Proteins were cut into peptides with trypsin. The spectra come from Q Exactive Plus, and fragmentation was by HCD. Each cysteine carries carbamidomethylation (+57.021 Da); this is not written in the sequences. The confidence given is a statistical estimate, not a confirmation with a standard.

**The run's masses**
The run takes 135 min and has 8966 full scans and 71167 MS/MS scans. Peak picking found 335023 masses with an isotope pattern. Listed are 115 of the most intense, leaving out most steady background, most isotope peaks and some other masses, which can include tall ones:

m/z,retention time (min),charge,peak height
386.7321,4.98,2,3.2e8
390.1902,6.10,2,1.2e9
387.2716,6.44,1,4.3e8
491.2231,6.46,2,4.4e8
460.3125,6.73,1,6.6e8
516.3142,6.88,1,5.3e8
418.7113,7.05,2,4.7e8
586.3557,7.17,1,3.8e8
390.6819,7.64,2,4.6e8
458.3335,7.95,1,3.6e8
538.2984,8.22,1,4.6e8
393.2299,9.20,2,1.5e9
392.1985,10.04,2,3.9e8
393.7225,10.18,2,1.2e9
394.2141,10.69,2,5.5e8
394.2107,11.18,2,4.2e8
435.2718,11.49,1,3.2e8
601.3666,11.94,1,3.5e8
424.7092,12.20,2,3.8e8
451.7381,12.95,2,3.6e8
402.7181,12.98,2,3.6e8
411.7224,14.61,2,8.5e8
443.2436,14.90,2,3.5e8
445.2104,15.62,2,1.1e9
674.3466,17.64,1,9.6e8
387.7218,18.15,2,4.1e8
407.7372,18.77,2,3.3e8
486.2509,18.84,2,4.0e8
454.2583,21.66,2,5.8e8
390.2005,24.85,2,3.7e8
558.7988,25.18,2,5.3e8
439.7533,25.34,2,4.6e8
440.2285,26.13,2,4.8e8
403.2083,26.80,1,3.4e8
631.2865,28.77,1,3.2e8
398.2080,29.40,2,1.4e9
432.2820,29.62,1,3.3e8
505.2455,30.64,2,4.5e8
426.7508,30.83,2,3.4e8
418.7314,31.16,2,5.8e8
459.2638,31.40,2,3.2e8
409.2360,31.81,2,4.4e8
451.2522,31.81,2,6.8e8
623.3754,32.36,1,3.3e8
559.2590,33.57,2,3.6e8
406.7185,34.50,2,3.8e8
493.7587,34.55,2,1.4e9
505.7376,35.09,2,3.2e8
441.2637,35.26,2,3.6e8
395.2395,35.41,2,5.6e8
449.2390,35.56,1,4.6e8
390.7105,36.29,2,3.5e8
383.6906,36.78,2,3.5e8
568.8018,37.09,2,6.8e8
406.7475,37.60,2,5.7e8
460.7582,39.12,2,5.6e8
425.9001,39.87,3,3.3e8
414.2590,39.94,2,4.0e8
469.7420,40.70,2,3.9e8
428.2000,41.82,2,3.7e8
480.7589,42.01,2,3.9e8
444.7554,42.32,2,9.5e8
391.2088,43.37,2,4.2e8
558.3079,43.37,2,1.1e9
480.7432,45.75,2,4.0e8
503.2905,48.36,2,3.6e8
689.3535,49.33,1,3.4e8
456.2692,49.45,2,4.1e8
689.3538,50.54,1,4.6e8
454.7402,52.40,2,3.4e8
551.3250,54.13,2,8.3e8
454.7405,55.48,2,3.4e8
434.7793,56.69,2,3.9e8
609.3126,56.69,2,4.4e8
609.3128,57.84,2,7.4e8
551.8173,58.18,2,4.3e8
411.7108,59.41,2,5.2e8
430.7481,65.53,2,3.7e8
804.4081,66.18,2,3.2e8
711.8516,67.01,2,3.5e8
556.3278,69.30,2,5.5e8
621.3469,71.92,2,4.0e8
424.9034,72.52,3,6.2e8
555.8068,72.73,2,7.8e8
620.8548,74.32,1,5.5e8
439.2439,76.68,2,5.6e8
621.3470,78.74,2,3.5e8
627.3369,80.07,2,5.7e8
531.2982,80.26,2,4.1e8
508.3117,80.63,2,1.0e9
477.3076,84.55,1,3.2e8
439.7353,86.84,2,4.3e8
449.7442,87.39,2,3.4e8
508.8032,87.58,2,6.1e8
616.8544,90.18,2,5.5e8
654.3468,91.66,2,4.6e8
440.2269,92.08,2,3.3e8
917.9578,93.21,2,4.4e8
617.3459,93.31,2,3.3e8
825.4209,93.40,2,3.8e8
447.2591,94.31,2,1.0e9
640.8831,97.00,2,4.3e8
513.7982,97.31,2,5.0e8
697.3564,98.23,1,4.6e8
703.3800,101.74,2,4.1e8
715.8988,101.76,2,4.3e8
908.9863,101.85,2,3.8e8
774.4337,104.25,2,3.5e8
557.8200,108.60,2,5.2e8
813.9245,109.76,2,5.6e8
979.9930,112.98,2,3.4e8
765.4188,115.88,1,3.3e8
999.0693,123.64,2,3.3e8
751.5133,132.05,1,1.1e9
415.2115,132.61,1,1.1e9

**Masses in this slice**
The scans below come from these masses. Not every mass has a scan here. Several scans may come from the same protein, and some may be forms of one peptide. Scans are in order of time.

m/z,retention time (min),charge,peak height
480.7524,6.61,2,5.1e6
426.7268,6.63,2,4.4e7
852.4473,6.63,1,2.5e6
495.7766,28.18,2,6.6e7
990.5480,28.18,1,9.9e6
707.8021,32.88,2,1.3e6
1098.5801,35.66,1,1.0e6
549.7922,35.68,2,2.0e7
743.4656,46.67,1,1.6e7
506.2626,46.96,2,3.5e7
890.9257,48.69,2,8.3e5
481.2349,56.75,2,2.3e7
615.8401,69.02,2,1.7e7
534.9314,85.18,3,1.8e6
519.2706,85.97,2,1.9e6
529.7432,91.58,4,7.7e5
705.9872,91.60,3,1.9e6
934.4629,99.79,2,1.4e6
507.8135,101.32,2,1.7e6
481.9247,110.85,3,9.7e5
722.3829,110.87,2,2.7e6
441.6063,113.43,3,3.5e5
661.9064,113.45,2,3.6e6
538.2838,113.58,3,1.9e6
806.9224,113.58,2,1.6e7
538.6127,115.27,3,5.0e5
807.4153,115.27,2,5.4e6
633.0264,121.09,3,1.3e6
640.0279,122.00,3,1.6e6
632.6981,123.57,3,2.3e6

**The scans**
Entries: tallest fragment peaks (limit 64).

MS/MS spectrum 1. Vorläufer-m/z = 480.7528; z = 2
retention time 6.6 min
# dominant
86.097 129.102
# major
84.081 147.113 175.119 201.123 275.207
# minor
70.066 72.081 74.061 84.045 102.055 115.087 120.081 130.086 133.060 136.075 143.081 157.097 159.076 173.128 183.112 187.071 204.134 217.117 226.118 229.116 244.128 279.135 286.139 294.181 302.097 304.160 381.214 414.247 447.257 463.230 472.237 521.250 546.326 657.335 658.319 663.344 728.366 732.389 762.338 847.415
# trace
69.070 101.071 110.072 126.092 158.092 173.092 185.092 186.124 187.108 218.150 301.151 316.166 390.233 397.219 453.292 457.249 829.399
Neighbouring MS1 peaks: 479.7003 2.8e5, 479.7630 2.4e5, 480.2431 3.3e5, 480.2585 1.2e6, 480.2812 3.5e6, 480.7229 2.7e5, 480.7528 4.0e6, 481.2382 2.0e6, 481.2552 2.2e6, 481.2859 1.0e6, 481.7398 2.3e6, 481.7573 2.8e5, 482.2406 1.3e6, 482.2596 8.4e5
Proposed sequence: IDGEVGN(deam)KK (99%)
Marked peaks: 72.081 imm V | 84.045 imm E-H2O | 84.081 imm K-NH3 | 86.097 imm L/I | 102.055 imm E | 129.102 y1-H2O | 130.086 y1-NH3 | 147.113 y1 | 157.097 internal-VG | 159.076 internal-GE-CO | 187.071 internal-GE | 201.123 a2 | 229.116 b2 | 244.128 internal-N(deam)K | 275.207 y2 | 286.139 b3 | 301.151 internal-GN(deam)K | 302.097 internal-DGE | 390.233 y3 | 447.257 y4 | 472.237 p-NH3 2+ | 546.326 y5 | 732.389 y7 | 829.399 y8-H2O | 847.415 y8

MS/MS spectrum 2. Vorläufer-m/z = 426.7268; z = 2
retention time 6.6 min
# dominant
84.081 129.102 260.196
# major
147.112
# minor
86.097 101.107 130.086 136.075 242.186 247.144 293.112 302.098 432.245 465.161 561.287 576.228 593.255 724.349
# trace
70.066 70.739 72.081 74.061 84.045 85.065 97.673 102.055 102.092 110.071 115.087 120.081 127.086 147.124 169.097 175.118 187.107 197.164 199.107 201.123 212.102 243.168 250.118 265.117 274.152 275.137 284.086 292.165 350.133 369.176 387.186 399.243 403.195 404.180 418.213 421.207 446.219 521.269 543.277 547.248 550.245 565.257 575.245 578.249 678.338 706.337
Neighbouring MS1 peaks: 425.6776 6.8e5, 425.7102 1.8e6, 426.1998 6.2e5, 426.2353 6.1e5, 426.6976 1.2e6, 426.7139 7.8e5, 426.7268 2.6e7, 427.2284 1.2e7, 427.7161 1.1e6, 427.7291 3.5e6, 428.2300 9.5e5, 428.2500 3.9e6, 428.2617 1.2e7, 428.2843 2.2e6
Proposed sequence: KYEGDIK (98%)
Marked peaks: 84.045 imm E-H2O | 84.081 imm K-NH3 | 86.097 imm L/I | 101.107 a1 | 102.055 imm E | 129.102 y1-H2O | 130.086 y1-NH3 | 136.075 imm Y | 147.112 y1 | 242.186 y2-H2O | 243.168 y2-NH3 | 260.196 y2 | 265.117 internal-YE-CO | 274.152 b2-H2O | 275.137 b2-NH3 | 284.086 internal-EGD-H2O | 292.165 b2 | 293.112 internal-YE | 302.098 internal-EGD | 350.133 internal-YEG | 403.195 b3-H2O | 404.180 b3-NH3 | 418.213 p-NH3 2+ | 421.207 b3 | 432.245 y4 | 465.161 internal-YEGD | 543.277 y5-H2O | 561.287 y5 | 565.257 a5 | 575.245 b5-H2O | 576.228 b5-NH3 | 593.255 b5 | 706.337 b6 | 724.349 y6

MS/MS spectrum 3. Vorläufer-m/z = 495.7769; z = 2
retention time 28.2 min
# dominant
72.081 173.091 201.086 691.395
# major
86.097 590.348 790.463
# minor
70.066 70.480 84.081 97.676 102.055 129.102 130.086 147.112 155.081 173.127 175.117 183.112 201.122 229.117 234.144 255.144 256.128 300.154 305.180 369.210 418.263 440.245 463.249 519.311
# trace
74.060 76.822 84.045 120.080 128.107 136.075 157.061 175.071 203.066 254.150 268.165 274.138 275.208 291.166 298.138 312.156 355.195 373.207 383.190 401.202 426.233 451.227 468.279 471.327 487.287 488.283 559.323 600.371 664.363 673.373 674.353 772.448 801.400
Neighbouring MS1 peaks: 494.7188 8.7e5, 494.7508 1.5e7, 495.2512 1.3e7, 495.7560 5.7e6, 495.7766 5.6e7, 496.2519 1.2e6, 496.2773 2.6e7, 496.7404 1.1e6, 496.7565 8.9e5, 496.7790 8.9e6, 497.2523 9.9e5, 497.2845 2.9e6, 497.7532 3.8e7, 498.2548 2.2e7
Proposed sequence: AQ(deam)VTATIASK (98%)
Marked peaks: 72.081 imm V | 74.060 imm T | 84.081 imm K-NH3 | 86.097 imm L/I | 129.102 y1-H2O | 130.086 y1-NH3 | 147.112 y1 | 173.091 a2 | 173.127 internal-VT-CO | 183.112 internal-VT-H2O | 201.086 b2 | 201.122 internal-VT | 229.117 internal-Q(deam)V | 234.144 y2 | 256.128 internal-TAT-H2O | 274.138 internal-TAT | 300.154 b3 | 305.180 y3 | 373.207 a4 | 383.190 b4-H2O | 401.202 b4 | 418.263 y4 | 519.311 y5 | 590.348 y6 | 691.395 y7 | 772.448 y8-H2O | 790.463 y8

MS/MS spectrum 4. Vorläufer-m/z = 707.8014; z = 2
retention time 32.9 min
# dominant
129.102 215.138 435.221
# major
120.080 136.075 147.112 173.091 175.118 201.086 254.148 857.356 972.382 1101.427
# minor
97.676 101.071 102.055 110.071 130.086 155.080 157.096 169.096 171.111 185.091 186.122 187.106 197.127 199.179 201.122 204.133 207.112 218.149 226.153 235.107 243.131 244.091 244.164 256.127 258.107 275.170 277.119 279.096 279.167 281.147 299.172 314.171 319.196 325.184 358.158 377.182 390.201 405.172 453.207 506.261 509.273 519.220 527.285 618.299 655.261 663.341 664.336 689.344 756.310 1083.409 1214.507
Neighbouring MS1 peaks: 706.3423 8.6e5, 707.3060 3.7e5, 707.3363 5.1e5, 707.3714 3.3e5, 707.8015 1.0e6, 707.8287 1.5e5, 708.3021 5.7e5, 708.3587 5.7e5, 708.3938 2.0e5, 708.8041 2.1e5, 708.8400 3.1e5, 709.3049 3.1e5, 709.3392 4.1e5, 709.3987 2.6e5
Proposed sequence: AQ(deam)IEN(deam)TTSDYDR (99%)
Marked peaks: 102.055 imm E | 136.075 imm Y | 173.091 a2 | 175.118 y1 | 201.086 b2 | 314.171 b3 | 358.158 internal-IEN(deam) | 453.207 y3 | 655.261 y5 | 756.310 y6 | 857.356 y7 | 972.382 y8 | 1083.409 y9-H2O | 1101.427 y9 | 1214.507 y10

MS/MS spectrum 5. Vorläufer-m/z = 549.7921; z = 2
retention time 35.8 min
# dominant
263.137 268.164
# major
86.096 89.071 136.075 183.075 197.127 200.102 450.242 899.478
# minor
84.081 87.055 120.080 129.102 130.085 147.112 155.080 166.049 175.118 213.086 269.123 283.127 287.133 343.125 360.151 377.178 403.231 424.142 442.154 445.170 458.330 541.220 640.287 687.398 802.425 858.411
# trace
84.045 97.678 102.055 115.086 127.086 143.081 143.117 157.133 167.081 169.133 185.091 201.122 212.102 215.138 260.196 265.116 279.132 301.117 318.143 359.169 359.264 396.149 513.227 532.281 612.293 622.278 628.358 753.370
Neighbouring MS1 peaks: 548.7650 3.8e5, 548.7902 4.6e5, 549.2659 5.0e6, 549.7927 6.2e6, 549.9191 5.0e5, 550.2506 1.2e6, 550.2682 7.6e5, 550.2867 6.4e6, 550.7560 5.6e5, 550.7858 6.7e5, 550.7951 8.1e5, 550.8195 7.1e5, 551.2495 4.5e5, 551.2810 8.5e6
Proposed sequence: AQPDGGDVVLK (99%)
Marked peaks: 84.045 imm Q-NH3 | 84.081 imm K-NH3 | 86.096 imm L/I | 129.102 y1-H2O | 130.085 y1-NH3 | 147.112 y1 | 183.075 b2-NH3 | 200.102 b2 | 260.196 y2 | 359.264 y3 | 442.154 internal-PDGGD | 450.242 y9 2+ | 458.330 y4 | 541.220 internal-PDGGDV | 687.398 y7 | 802.425 y8 | 899.478 y9

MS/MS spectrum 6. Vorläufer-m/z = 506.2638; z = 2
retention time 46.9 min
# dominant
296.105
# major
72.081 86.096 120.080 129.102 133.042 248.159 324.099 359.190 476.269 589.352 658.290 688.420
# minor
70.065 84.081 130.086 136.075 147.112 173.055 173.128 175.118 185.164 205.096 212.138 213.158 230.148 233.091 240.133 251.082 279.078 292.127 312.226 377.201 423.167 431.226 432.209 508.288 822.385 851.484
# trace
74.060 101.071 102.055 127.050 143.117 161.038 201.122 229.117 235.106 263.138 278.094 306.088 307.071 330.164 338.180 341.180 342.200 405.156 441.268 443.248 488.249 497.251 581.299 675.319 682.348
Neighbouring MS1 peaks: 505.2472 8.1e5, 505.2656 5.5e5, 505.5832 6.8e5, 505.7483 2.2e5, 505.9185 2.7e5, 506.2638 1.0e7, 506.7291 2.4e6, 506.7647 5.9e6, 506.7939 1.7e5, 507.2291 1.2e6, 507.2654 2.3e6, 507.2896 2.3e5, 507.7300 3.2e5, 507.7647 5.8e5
Proposed sequence: CYVLVETK (99%)
Marked peaks: 72.081 imm V | 74.060 imm T | 84.081 imm K-NH3 | 86.096 imm L/I | 102.055 imm E | 129.102 y1-H2O | 130.086 y1-NH3 | 133.042 a1 | 136.075 imm Y | 147.112 y1 | 185.164 internal-VL-CO | 201.122 internal-VE-CO | 213.158 internal-VL | 229.117 internal-VE | 230.148 y2-H2O | 248.159 y2 | 263.138 internal-YV | 296.105 a2 | 306.088 b2-H2O | 312.226 internal-VLV | 324.099 b2 | 330.164 internal-VET | 342.200 internal-LVE | 359.190 y3-H2O | 377.201 y3 | 405.156 b3-H2O | 423.167 b3 | 441.268 internal-VLVE | 443.248 internal-LVET | 476.269 y4 | 497.251 p-H2O 2+ | 589.352 y5 | 688.420 y6 | 851.484 y7

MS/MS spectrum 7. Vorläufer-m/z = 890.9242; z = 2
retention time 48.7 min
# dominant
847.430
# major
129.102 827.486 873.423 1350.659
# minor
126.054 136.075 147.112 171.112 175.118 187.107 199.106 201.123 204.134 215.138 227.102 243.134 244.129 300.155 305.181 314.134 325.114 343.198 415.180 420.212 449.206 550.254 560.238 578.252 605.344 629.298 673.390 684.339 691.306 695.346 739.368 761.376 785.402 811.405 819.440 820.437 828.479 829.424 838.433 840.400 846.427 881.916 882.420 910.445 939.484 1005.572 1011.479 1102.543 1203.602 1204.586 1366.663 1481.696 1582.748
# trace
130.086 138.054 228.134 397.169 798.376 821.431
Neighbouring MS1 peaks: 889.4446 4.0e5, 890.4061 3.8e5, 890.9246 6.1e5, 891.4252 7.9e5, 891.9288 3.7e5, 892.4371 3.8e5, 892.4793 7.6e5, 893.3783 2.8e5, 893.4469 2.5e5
Proposed sequence: TPTDYTYTVYRDGTK (99%)
Marked peaks: 129.102 y1-H2O | 130.086 y1-NH3 | 136.075 imm Y | 147.112 y1 | 171.112 a2 | 199.106 b2 | 300.155 b3 | 305.181 y3 | 314.134 internal-PTD | 397.169 b4-H2O | 415.180 b4 | 420.212 y4 | 560.238 b5-H2O | 578.252 b5 | 739.368 y6 | 820.437 y7-H2O | 821.431 y7-NH3 | 838.433 y7 | 840.400 y14 2+ | 881.916 p-H2O 2+ | 882.420 p-NH3 2+ | 939.484 y8 | 1102.543 y9 | 1203.602 y10 | 1366.663 y11 | 1481.696 y12 | 1582.748 y13

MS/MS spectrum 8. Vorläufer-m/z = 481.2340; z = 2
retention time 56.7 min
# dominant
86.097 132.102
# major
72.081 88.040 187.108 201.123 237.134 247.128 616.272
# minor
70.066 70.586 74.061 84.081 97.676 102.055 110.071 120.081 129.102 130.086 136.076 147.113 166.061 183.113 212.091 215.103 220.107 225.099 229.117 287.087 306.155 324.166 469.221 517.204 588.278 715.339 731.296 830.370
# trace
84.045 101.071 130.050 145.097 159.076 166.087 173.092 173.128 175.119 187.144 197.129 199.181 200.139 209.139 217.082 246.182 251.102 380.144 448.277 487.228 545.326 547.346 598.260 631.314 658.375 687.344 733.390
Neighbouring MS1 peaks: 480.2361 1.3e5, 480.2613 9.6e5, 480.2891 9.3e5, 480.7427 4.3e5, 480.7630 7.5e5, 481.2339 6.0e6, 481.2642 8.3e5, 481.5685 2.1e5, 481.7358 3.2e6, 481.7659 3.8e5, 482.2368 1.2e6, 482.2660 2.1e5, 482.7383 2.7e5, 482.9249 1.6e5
Proposed sequence: VHSYEVDL (90%)
Marked peaks: 72.081 imm V | 84.045 imm E-H2O | 86.097 imm L/I | 88.040 imm D | 102.055 imm E | 110.071 imm H | 132.102 y1 | 136.076 imm Y | 187.108 internal-VD-CO | 209.139 a2 | 215.103 internal-VD | 225.099 internal-HS | 229.117 y2-H2O | 237.134 b2 | 247.128 y2 | 251.102 internal-SY | 306.155 b3-H2O | 324.166 b3 | 380.144 internal-SYE | 469.221 b4-H2O | 487.228 b4 | 517.204 internal-HSYE | 588.278 a5 | 598.260 b5-H2O | 616.272 b5 | 687.344 a6 | 715.339 b6 | 830.370 b7

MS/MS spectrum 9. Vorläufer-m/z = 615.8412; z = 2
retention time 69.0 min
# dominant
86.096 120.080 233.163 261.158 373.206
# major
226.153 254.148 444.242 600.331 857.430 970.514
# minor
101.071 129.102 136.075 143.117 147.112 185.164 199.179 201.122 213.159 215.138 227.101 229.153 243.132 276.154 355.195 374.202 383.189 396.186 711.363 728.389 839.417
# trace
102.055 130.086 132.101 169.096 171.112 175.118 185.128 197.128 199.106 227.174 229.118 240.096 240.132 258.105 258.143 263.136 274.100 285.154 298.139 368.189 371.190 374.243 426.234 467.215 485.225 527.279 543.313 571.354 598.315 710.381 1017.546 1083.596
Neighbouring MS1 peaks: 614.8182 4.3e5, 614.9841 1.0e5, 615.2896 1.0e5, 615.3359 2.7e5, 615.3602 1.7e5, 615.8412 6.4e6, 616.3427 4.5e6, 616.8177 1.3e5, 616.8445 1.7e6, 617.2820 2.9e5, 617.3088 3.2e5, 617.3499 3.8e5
Proposed sequence: FLIEQGVAPEK (99%)
Marked peaks: 86.096 imm L/I | 101.071 imm Q | 102.055 imm E | 120.080 imm F | 129.102 y1-H2O | 130.086 y1-NH3 | 143.117 internal-VA-CO | 147.112 y1 | 169.096 internal-AP | 171.112 internal-VA | 199.106 internal-PE-CO | 199.179 internal-LI-CO | 215.138 internal-IE-CO | 227.101 internal-PE | 227.174 internal-LI | 233.163 a2 | 240.096 internal-EQ-H2O | 243.132 internal-IE | 258.105 internal-EQ | 258.143 y2-H2O | 261.158 b2 | 276.154 y2 | 285.154 internal-QGV | 298.139 internal-APE | 355.195 y3-H2O | 371.190 internal-IEQ | 373.206 y3 | 374.243 b3 | 426.234 y4-H2O | 444.242 y4 | 543.313 y5 | 600.331 y6 | 710.381 y7-H2O | 711.363 y7-NH3 | 728.389 y7 | 839.417 y8-H2O | 857.430 y8 | 970.514 y9 | 1083.596 y10

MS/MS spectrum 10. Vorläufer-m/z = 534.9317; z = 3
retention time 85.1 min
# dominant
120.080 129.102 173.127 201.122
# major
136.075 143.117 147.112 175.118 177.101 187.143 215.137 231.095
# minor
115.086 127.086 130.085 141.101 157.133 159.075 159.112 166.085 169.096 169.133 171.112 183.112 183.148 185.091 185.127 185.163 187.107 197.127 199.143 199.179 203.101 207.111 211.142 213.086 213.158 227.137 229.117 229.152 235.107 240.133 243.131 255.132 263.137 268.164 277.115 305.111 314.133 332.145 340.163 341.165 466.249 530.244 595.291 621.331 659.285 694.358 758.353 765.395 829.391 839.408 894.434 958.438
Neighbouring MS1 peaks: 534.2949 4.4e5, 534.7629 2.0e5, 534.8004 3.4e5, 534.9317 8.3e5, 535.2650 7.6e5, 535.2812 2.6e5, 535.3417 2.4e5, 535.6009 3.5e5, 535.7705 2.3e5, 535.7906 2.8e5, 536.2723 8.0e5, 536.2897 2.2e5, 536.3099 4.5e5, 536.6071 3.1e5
Proposed sequence: SLTETLEAVEM(ox)AHR (99%)
Marked peaks: 173.127 a2 | 175.118 y1 | 183.112 b2-H2O | 201.122 b2 | 314.133 internal-TET-H2O | 332.145 internal-TET | 466.249 y4-CH4SO | 530.244 y4 | 595.291 y5-CH4SO | 659.285 y5 | 694.358 y6-CH4SO | 758.353 y6 | 765.395 y7-CH4SO | 829.391 y7 | 894.434 y8-CH4SO | 958.438 y8

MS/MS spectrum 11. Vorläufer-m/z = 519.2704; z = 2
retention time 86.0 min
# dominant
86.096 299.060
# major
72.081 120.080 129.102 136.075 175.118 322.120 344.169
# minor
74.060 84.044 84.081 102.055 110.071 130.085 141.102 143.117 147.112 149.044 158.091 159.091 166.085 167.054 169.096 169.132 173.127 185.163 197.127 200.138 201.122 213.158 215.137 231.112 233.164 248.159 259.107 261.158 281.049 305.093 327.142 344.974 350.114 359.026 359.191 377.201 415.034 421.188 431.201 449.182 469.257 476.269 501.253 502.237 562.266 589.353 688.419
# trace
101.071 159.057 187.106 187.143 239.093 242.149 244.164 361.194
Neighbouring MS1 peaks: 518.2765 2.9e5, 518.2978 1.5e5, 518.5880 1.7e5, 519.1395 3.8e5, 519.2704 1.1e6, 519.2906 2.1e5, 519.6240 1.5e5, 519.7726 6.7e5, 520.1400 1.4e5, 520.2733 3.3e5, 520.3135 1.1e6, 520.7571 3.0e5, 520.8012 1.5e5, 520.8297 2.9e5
Relative to scan 6, this peptide measures about 26.01 Da heavier. The peaks in common include that scan's y1, y2, y3, y4, y5 and y6. Moved by the same mass: scan 6's b2 to 350.114, b3 to 449.182.
Proposed sequence: (+26)-CYVLVETK (85%)
Marked peaks: 72.081 imm V | 74.060 imm T | 84.044 imm E-H2O | 84.081 imm K-NH3 | 86.096 imm L/I | 102.055 imm E | 129.102 y1-H2O | 130.085 y1-NH3 | 136.075 imm Y | 147.112 y1 | 159.057 a1 | 248.159 y2 | 322.120 a2 | 350.114 b2 | 359.191 y3-H2O | 377.201 y3 | 421.188 a3 | 449.182 b3 | 476.269 y4 | 562.266 b4 | 589.353 y5 | 688.419 y6

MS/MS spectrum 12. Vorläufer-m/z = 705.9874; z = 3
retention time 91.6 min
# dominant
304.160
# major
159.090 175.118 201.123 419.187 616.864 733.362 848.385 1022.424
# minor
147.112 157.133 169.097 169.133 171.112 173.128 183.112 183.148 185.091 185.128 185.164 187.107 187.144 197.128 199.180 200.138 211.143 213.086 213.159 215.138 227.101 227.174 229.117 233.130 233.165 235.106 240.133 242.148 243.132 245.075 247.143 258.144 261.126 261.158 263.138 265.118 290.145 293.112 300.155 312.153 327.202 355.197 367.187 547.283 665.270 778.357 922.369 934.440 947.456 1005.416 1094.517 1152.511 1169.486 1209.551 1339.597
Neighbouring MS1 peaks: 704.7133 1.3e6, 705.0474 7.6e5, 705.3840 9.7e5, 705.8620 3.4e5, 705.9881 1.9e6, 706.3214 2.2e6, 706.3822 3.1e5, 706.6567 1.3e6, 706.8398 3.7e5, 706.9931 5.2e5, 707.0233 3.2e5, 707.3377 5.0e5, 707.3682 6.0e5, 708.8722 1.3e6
Proposed sequence: KYEEDIEDFVDWKN(deam)Q(deam)R (98%)
Marked peaks: 159.090 imm W | 175.118 y1 | 201.123 internal-DI-CO | 215.138 internal-IE-CO | 229.117 internal-DI | 243.132 internal-IE | 245.075 internal-ED | 247.143 internal-FV | 265.118 internal-YE-CO | 293.112 internal-YE | 304.160 y2 | 367.187 y5 2+ | 419.187 y3 | 547.283 y4 | 665.270 b5 | 733.362 y5 | 778.357 b6 | 848.385 y6 | 947.456 y7 | 1005.416 b8-NH3 | 1022.424 b8 | 1094.517 y8 | 1169.486 b9 | 1209.551 y9

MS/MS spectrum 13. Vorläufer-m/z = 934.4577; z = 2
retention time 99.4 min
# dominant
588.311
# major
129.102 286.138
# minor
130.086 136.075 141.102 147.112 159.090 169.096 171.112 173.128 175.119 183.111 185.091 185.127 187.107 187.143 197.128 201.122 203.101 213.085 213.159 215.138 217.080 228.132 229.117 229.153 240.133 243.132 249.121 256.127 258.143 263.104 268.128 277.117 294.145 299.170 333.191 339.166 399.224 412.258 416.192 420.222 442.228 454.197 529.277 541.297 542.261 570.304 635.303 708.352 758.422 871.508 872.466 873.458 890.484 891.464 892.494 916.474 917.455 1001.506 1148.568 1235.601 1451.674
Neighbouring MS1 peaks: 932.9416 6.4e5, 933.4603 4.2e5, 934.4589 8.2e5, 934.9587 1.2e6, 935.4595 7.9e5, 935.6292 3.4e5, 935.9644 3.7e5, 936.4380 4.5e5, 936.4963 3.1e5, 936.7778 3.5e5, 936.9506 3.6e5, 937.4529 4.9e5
Proposed sequence: TTTLSESFENGIPASWK (99%)
Marked peaks: 129.102 y1-H2O | 130.086 y1-NH3 | 147.112 y1 | 159.090 imm W | 185.091 b2-H2O | 203.101 b2 | 256.127 internal-PAS | 286.138 b3-H2O | 333.191 y2 | 399.224 b4-H2O | 420.222 y3 | 570.304 y5-H2O | 588.311 y5 | 758.422 y7 | 872.466 y8 | 1001.506 y9 | 1148.568 y10 | 1235.601 y11 | 1451.674 y13

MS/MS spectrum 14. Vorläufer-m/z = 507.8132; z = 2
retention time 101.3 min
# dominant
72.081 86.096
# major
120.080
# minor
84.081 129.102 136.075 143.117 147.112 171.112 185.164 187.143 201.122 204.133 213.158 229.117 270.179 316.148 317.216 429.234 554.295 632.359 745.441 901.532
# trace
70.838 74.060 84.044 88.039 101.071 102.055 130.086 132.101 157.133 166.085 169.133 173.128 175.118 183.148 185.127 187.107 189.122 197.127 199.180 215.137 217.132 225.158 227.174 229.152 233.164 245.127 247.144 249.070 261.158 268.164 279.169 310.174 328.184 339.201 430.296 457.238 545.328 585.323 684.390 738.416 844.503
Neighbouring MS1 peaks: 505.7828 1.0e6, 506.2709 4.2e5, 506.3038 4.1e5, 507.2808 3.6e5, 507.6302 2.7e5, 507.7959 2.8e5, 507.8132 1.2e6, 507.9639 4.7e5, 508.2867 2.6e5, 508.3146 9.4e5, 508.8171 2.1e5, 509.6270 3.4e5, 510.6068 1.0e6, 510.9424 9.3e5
Proposed sequence: LGVISN(deam)LLGK (99%)
Marked peaks: 72.081 imm V | 84.081 imm K-NH3 | 86.096 imm L/I | 129.102 y1-H2O | 130.086 y1-NH3 | 143.117 a2 | 147.112 y1 | 171.112 b2 | 173.128 internal-IS-CO | 185.164 internal-VI-CO | 187.107 y2-NH3 | 199.180 internal-LL-CO | 201.122 internal-IS | 204.133 y2 | 213.158 internal-VI | 227.174 internal-LL | 229.117 internal-N(deam)L | 270.179 b3 | 316.148 internal-ISN(deam) | 317.216 y3 | 429.234 internal-ISN(deam)L | 430.296 y4 | 545.328 y5 | 585.323 b6 | 632.359 y6 | 745.441 y7 | 844.503 y8 | 901.532 y9

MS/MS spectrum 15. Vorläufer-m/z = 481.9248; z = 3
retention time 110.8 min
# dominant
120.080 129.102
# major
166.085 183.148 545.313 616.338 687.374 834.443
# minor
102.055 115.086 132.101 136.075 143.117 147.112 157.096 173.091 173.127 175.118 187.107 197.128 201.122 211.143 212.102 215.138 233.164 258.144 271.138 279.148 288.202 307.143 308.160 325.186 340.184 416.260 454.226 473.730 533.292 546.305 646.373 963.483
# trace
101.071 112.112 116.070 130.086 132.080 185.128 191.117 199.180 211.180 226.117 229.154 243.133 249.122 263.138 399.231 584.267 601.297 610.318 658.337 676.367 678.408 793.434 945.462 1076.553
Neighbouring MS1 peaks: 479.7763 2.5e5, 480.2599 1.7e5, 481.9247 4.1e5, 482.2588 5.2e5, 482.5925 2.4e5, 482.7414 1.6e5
Proposed sequence: GVNPLEFAAEQLR (99%)
Marked peaks: 101.071 imm Q | 102.055 imm E | 120.080 imm F | 129.102 a2 | 157.096 b2 | 175.118 y1 | 183.148 internal-PL-CO | 211.143 internal-PL | 212.102 internal-NP | 215.138 internal-LE-CO | 243.133 internal-LE | 271.138 b3 | 288.202 y2 | 325.186 internal-NPL | 340.184 internal-PLE | 399.231 y3-NH3 | 416.260 y3 | 454.226 internal-NPLE | 473.730 y8-NH3 2+ | 610.318 b6 | 616.338 y5 | 687.374 y6 | 834.443 y7 | 963.483 y8

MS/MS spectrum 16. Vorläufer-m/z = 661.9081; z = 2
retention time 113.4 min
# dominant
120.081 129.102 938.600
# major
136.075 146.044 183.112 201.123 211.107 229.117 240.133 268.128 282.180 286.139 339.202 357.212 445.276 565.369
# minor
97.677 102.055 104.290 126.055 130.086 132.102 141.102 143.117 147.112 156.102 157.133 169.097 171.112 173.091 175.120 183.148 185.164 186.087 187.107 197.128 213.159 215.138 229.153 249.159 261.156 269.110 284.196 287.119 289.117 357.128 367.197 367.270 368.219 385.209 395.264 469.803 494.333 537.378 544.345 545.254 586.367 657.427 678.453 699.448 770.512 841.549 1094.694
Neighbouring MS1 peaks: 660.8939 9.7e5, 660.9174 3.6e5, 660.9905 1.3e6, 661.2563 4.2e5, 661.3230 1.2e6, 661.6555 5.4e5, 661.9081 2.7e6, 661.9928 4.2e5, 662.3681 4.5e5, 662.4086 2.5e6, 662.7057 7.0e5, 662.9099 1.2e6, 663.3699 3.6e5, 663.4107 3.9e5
Proposed sequence: Q(deam)VGVPALLVALNK (99%)
Marked peaks: 102.055 a1 | 129.102 y1-H2O | 130.086 y1-NH3 | 141.102 internal-PA-CO | 143.117 internal-VA-CO | 147.112 y1 | 169.097 internal-PA | 171.112 internal-VA | 185.164 internal-LV-CO | 197.128 internal-VP | 201.123 a2 | 211.107 b2-H2O | 213.159 internal-LV | 229.117 b2 | 261.156 y2 | 268.128 b3-H2O | 269.110 b3-NH3 | 282.180 internal-PAL | 284.196 internal-LVA | 286.139 b3 | 357.212 y3-NH3 | 367.197 b4-H2O | 385.209 b4 | 395.264 internal-PALL | 445.276 y4 | 469.803 y9 2+ | 494.333 internal-PALLV | 544.345 y5 | 565.369 internal-PALLVA | 657.427 y6 | 770.512 y7 | 841.549 y8 | 938.600 y9 | 1094.694 y11

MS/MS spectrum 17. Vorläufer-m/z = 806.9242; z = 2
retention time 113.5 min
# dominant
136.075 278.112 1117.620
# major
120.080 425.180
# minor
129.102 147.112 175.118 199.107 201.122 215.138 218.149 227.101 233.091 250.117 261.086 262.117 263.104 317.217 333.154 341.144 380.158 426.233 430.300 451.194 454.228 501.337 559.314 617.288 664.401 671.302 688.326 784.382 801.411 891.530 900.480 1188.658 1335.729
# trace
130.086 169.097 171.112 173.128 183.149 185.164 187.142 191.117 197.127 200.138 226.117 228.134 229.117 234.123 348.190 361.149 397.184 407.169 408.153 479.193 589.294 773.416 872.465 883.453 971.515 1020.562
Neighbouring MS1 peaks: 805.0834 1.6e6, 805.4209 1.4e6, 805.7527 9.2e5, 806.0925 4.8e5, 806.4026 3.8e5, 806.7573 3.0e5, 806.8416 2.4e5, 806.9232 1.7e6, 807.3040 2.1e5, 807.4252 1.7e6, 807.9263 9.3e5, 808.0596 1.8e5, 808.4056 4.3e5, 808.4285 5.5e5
Proposed sequence: YNFAPENIYALVAK (99%)
Marked peaks: 120.080 imm F | 129.102 y1-H2O | 130.086 y1-NH3 | 136.075 imm Y | 147.112 y1 | 169.097 internal-AP | 171.112 internal-VA | 199.107 internal-PE-CO | 200.138 y2-H2O | 201.122 y2-NH3 | 218.149 y2 | 227.101 internal-PE | 228.134 internal-NI | 234.123 internal-NF-CO | 250.117 a2 | 261.086 b2-NH3 | 262.117 internal-NF | 278.112 b2 | 317.217 y3 | 333.154 internal-NFA | 341.144 internal-PEN | 348.190 internal-IYA | 397.184 a3 | 407.169 b3-H2O | 408.153 b3-NH3 | 425.180 b3 | 430.300 y4 | 454.228 internal-PENI | 479.193 b4-NH3 | 501.337 y5 | 559.314 y10 2+ | 617.288 internal-PENIY | 664.401 y6 | 688.326 internal-PENIYA | 891.530 y8 | 1020.562 y9 | 1117.620 y10 | 1188.658 y11 | 1335.729 y12

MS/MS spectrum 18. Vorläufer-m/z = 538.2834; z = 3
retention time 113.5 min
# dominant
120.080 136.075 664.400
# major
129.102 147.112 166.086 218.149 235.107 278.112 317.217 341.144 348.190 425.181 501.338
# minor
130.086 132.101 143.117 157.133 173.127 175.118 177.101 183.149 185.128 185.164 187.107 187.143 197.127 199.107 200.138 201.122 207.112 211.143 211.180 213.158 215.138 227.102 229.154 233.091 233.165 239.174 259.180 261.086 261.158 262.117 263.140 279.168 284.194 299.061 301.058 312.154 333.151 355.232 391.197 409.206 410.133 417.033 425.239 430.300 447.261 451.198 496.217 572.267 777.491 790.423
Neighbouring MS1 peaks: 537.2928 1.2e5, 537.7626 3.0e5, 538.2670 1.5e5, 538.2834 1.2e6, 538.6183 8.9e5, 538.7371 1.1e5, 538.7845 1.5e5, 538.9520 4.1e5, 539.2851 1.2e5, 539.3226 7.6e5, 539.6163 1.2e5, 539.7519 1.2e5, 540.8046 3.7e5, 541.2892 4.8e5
The same neutral mass as scan 17, in a different charge state and at about the same time. Recurring here: that scan's b2, b3, y1, y2, y3, y4, y5 and y6.
Proposed sequence: YNFAPENIYALVAK (99%)
Marked peaks: 120.080 imm F | 129.102 y1-H2O | 130.086 y1-NH3 | 136.075 imm Y | 147.112 y1 | 157.133 internal-AL-CO | 185.128 internal-AL | 185.164 internal-LV-CO | 199.107 internal-PE-CO | 200.138 y2-H2O | 201.122 y2-NH3 | 207.112 internal-YA-CO | 213.158 internal-LV | 218.149 y2 | 227.102 internal-PE | 235.107 internal-YA | 261.086 b2-NH3 | 262.117 internal-NF | 278.112 b2 | 284.194 internal-ALV | 317.217 y3 | 341.144 internal-PEN | 348.190 internal-IYA | 355.232 internal-ALVA | 391.197 internal-NIY | 425.181 b3 | 430.300 y4 | 447.261 internal-YALV | 496.217 b4 | 501.338 y5 | 664.400 y6 | 777.491 y7

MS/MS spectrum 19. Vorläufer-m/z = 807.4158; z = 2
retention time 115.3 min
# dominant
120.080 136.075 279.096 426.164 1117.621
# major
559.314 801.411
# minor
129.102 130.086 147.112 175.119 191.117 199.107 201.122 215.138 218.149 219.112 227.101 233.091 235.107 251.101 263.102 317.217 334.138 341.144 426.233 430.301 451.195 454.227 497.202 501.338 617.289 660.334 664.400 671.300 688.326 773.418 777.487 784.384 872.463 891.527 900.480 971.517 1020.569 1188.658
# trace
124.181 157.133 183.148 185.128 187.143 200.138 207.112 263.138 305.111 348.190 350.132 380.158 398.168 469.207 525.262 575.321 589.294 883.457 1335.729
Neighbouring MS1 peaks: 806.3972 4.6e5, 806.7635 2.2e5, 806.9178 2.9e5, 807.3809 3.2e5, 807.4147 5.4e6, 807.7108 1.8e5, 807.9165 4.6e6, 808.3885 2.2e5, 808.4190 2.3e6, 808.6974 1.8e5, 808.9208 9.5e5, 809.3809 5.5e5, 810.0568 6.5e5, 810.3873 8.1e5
Relative to scan 17, the neutral mass is about 0.98 Da heavier. Shared peaks include scan 17's y5, y6, y8, y9, y10, y10 2+, y11 and y12. Shifted by that mass: that scan's b2 to 279.096, b3 to 426.164.
Proposed sequence: YN(deam)FAPENIYALVAK (98%)
Marked peaks: 120.080 imm F | 129.102 y1-H2O | 130.086 y1-NH3 | 136.075 imm Y | 147.112 y1 | 157.133 internal-AL-CO | 185.128 internal-AL | 191.117 internal-FA-CO | 199.107 internal-PE-CO | 200.138 y2-H2O | 201.122 y2-NH3 | 207.112 internal-YA-CO | 218.149 y2 | 219.112 internal-FA | 227.101 internal-PE | 235.107 internal-YA | 251.101 a2 | 263.102 internal-N(deam)F | 279.096 b2 | 317.217 y3 | 334.138 internal-N(deam)FA | 341.144 internal-PEN | 348.190 internal-IYA | 398.168 a3 | 426.164 b3 | 430.301 y4 | 454.227 internal-PENI | 469.207 a4 | 497.202 b4 | 501.338 y5 | 559.314 y10 2+ | 617.289 internal-PENIY | 664.400 y6 | 688.326 internal-PENIYA | 777.487 y7 | 891.527 y8 | 1020.569 y9 | 1117.621 y10 | 1188.658 y11 | 1335.729 y12

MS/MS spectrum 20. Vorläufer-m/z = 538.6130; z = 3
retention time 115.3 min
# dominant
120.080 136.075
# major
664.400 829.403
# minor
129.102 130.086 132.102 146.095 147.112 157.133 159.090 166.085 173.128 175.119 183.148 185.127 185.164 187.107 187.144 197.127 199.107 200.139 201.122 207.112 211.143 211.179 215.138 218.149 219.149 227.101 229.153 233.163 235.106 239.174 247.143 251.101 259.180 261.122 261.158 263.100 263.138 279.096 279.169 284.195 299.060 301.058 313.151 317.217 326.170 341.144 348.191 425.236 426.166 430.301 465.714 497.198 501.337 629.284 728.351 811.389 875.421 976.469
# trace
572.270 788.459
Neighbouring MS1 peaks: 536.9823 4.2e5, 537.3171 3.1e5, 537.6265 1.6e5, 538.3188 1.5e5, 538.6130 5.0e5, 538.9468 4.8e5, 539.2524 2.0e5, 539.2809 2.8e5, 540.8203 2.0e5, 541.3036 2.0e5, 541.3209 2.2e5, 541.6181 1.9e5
Same neutral mass as scan 19, in a different charge state and at about the same time. The peaks in common include scan 19's b3, b4, y1, y2, y3, y4, y5 and y6.
Proposed sequence: YN(deam)FAPENIYALVAK (98%)
Marked peaks: 120.080 imm F | 129.102 y1-H2O | 130.086 y1-NH3 | 136.075 imm Y | 147.112 y1 | 157.133 internal-AL-CO | 185.127 internal-AL | 199.107 internal-PE-CO | 200.139 y2-H2O | 201.122 y2-NH3 | 207.112 internal-YA-CO | 218.149 y2 | 227.101 internal-PE | 235.106 internal-YA | 251.101 a2 | 263.100 internal-N(deam)F | 279.096 b2 | 284.195 internal-ALV | 317.217 y3 | 341.144 internal-PEN | 348.191 internal-IYA | 426.166 b3 | 430.301 y4 | 497.198 b4 | 501.337 y5 | 664.400 y6

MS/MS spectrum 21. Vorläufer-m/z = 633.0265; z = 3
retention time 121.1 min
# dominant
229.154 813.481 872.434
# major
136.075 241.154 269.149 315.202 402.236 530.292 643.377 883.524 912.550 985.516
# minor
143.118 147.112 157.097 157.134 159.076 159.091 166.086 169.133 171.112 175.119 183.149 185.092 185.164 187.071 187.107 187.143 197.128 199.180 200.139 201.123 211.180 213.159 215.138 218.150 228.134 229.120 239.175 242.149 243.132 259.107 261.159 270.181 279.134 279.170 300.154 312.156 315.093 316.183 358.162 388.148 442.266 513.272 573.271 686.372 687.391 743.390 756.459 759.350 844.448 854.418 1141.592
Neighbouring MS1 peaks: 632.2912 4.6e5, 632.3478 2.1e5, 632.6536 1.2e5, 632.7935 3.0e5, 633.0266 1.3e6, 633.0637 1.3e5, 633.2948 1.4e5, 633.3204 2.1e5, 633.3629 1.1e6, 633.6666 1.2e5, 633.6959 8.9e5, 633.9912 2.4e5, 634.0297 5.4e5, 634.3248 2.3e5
Proposed sequence: SKN(deam)ELIADVVALLQSPAK (90%)
Marked peaks: 147.112 y1 | 166.086 b3 2+ | 200.139 y2-H2O | 201.123 y2-NH3 | 218.150 y2 | 270.181 internal-VVA | 300.154 internal-IAD | 315.202 y3 | 358.162 internal-N(deam)EL | 402.236 y4 | 442.266 internal-LLQS | 513.272 y5-NH3 | 530.292 y5 | 643.377 y6 | 686.372 b6 | 756.459 y7 | 854.418 b8-H2O | 872.434 b8

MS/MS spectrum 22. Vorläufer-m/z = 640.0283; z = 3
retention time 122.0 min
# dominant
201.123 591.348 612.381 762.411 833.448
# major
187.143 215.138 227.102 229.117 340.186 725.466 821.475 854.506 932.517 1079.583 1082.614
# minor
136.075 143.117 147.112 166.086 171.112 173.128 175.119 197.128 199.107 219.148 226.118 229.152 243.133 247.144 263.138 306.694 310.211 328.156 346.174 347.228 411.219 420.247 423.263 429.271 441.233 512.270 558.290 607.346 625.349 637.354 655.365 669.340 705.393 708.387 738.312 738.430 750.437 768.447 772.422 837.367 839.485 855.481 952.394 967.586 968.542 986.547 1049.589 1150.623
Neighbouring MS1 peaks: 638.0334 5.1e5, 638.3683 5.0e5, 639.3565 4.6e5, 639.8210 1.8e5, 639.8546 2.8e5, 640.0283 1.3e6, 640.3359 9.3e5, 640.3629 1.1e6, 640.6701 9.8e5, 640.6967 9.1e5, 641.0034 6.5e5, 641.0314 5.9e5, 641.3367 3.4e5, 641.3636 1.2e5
Proposed sequence: unidentified

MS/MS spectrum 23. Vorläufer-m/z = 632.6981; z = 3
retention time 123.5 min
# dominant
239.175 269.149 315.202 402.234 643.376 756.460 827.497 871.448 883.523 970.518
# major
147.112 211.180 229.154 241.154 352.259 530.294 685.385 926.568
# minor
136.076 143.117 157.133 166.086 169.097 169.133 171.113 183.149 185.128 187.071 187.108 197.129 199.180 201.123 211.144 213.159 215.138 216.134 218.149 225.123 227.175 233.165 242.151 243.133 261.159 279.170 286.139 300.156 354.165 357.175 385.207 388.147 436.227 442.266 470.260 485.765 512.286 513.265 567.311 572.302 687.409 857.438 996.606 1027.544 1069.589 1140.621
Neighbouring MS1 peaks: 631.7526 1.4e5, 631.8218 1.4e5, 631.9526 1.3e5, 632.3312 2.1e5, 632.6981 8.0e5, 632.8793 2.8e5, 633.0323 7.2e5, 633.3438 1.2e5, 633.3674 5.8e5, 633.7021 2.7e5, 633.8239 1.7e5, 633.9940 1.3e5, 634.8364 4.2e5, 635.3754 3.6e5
Compared with scan 21, this peptide measures about 0.99 Da lighter. Shared peaks include scan 21's y1, y2, y3, y4, y5, y6 and y7. Shifted by that mass: scan 21's b6 to 685.385, b8 to 871.448.
Proposed sequence: SKNELIADVVALLQSPAK (99%)
Marked peaks: 143.117 internal-VA-CO | 147.112 y1 | 157.133 internal-IA-CO | 169.097 internal-PA | 171.113 internal-VA | 185.128 internal-IA | 187.071 internal-AD | 199.180 internal-LI-CO | 201.123 y2-NH3 | 215.138 internal-EL-CO | 216.134 b2 | 218.149 y2 | 225.123 internal-EL-H2O | 227.175 internal-LI | 242.151 internal-LQ | 243.133 internal-EL | 286.139 internal-ADV | 300.156 internal-IAD | 315.202 y3 | 357.175 internal-NEL | 385.207 y4-NH3 | 402.234 y4 | 436.227 b8 2+ | 442.266 internal-LLQS | 470.260 internal-NELI | 485.765 b9 2+ | 512.286 y5-H2O | 513.265 y5-NH3 | 530.294 y5 | 572.302 b5 | 643.376 y6 | 685.385 b6 | 756.460 y7 | 827.497 y8 | 871.448 b8 | 926.568 y9 | 970.518 b9 | 1069.589 b10 | 1140.621 b11

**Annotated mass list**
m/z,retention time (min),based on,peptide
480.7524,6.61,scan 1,IDGEVGN(deam)KK
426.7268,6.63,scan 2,KYEGDIK
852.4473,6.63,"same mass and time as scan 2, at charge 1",KYEGDIK
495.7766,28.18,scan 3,AQ(deam)VTATIASK
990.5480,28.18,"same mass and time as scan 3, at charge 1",AQ(deam)VTATIASK
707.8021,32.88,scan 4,AQ(deam)IEN(deam)TTSDYDR
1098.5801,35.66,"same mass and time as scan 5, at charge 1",AQPDGGDVVLK
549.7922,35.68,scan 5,AQPDGGDVVLK
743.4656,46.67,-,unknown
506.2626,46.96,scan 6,CYVLVETK
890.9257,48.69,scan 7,TPTDYTYTVYRDGTK
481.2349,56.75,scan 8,VHSYEVDL
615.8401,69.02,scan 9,FLIEQGVAPEK
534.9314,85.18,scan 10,SLTETLEAVEM(ox)AHR
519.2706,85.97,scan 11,(+26)-CYVLVETK
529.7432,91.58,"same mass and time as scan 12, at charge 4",KYEEDIEDFVDWKN(deam)Q(deam)R
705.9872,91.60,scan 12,KYEEDIEDFVDWKN(deam)Q(deam)R
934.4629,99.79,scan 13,TTTLSESFENGIPASWK
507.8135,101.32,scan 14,LGVISN(deam)LLGK
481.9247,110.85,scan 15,GVNPLEFAAEQLR
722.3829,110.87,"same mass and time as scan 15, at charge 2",GVNPLEFAAEQLR
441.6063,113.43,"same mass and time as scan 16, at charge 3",Q(deam)VGVPALLVALNK
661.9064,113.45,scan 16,Q(deam)VGVPALLVALNK
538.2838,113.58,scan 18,YNFAPENIYALVAK
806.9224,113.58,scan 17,YNFAPENIYALVAK
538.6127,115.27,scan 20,YN(deam)FAPENIYALVAK
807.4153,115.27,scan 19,YN(deam)FAPENIYALVAK
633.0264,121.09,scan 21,SKN(deam)ELIADVVALLQSPAK
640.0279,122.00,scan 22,unknown
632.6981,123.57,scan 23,SKNELIADVVALLQSPAK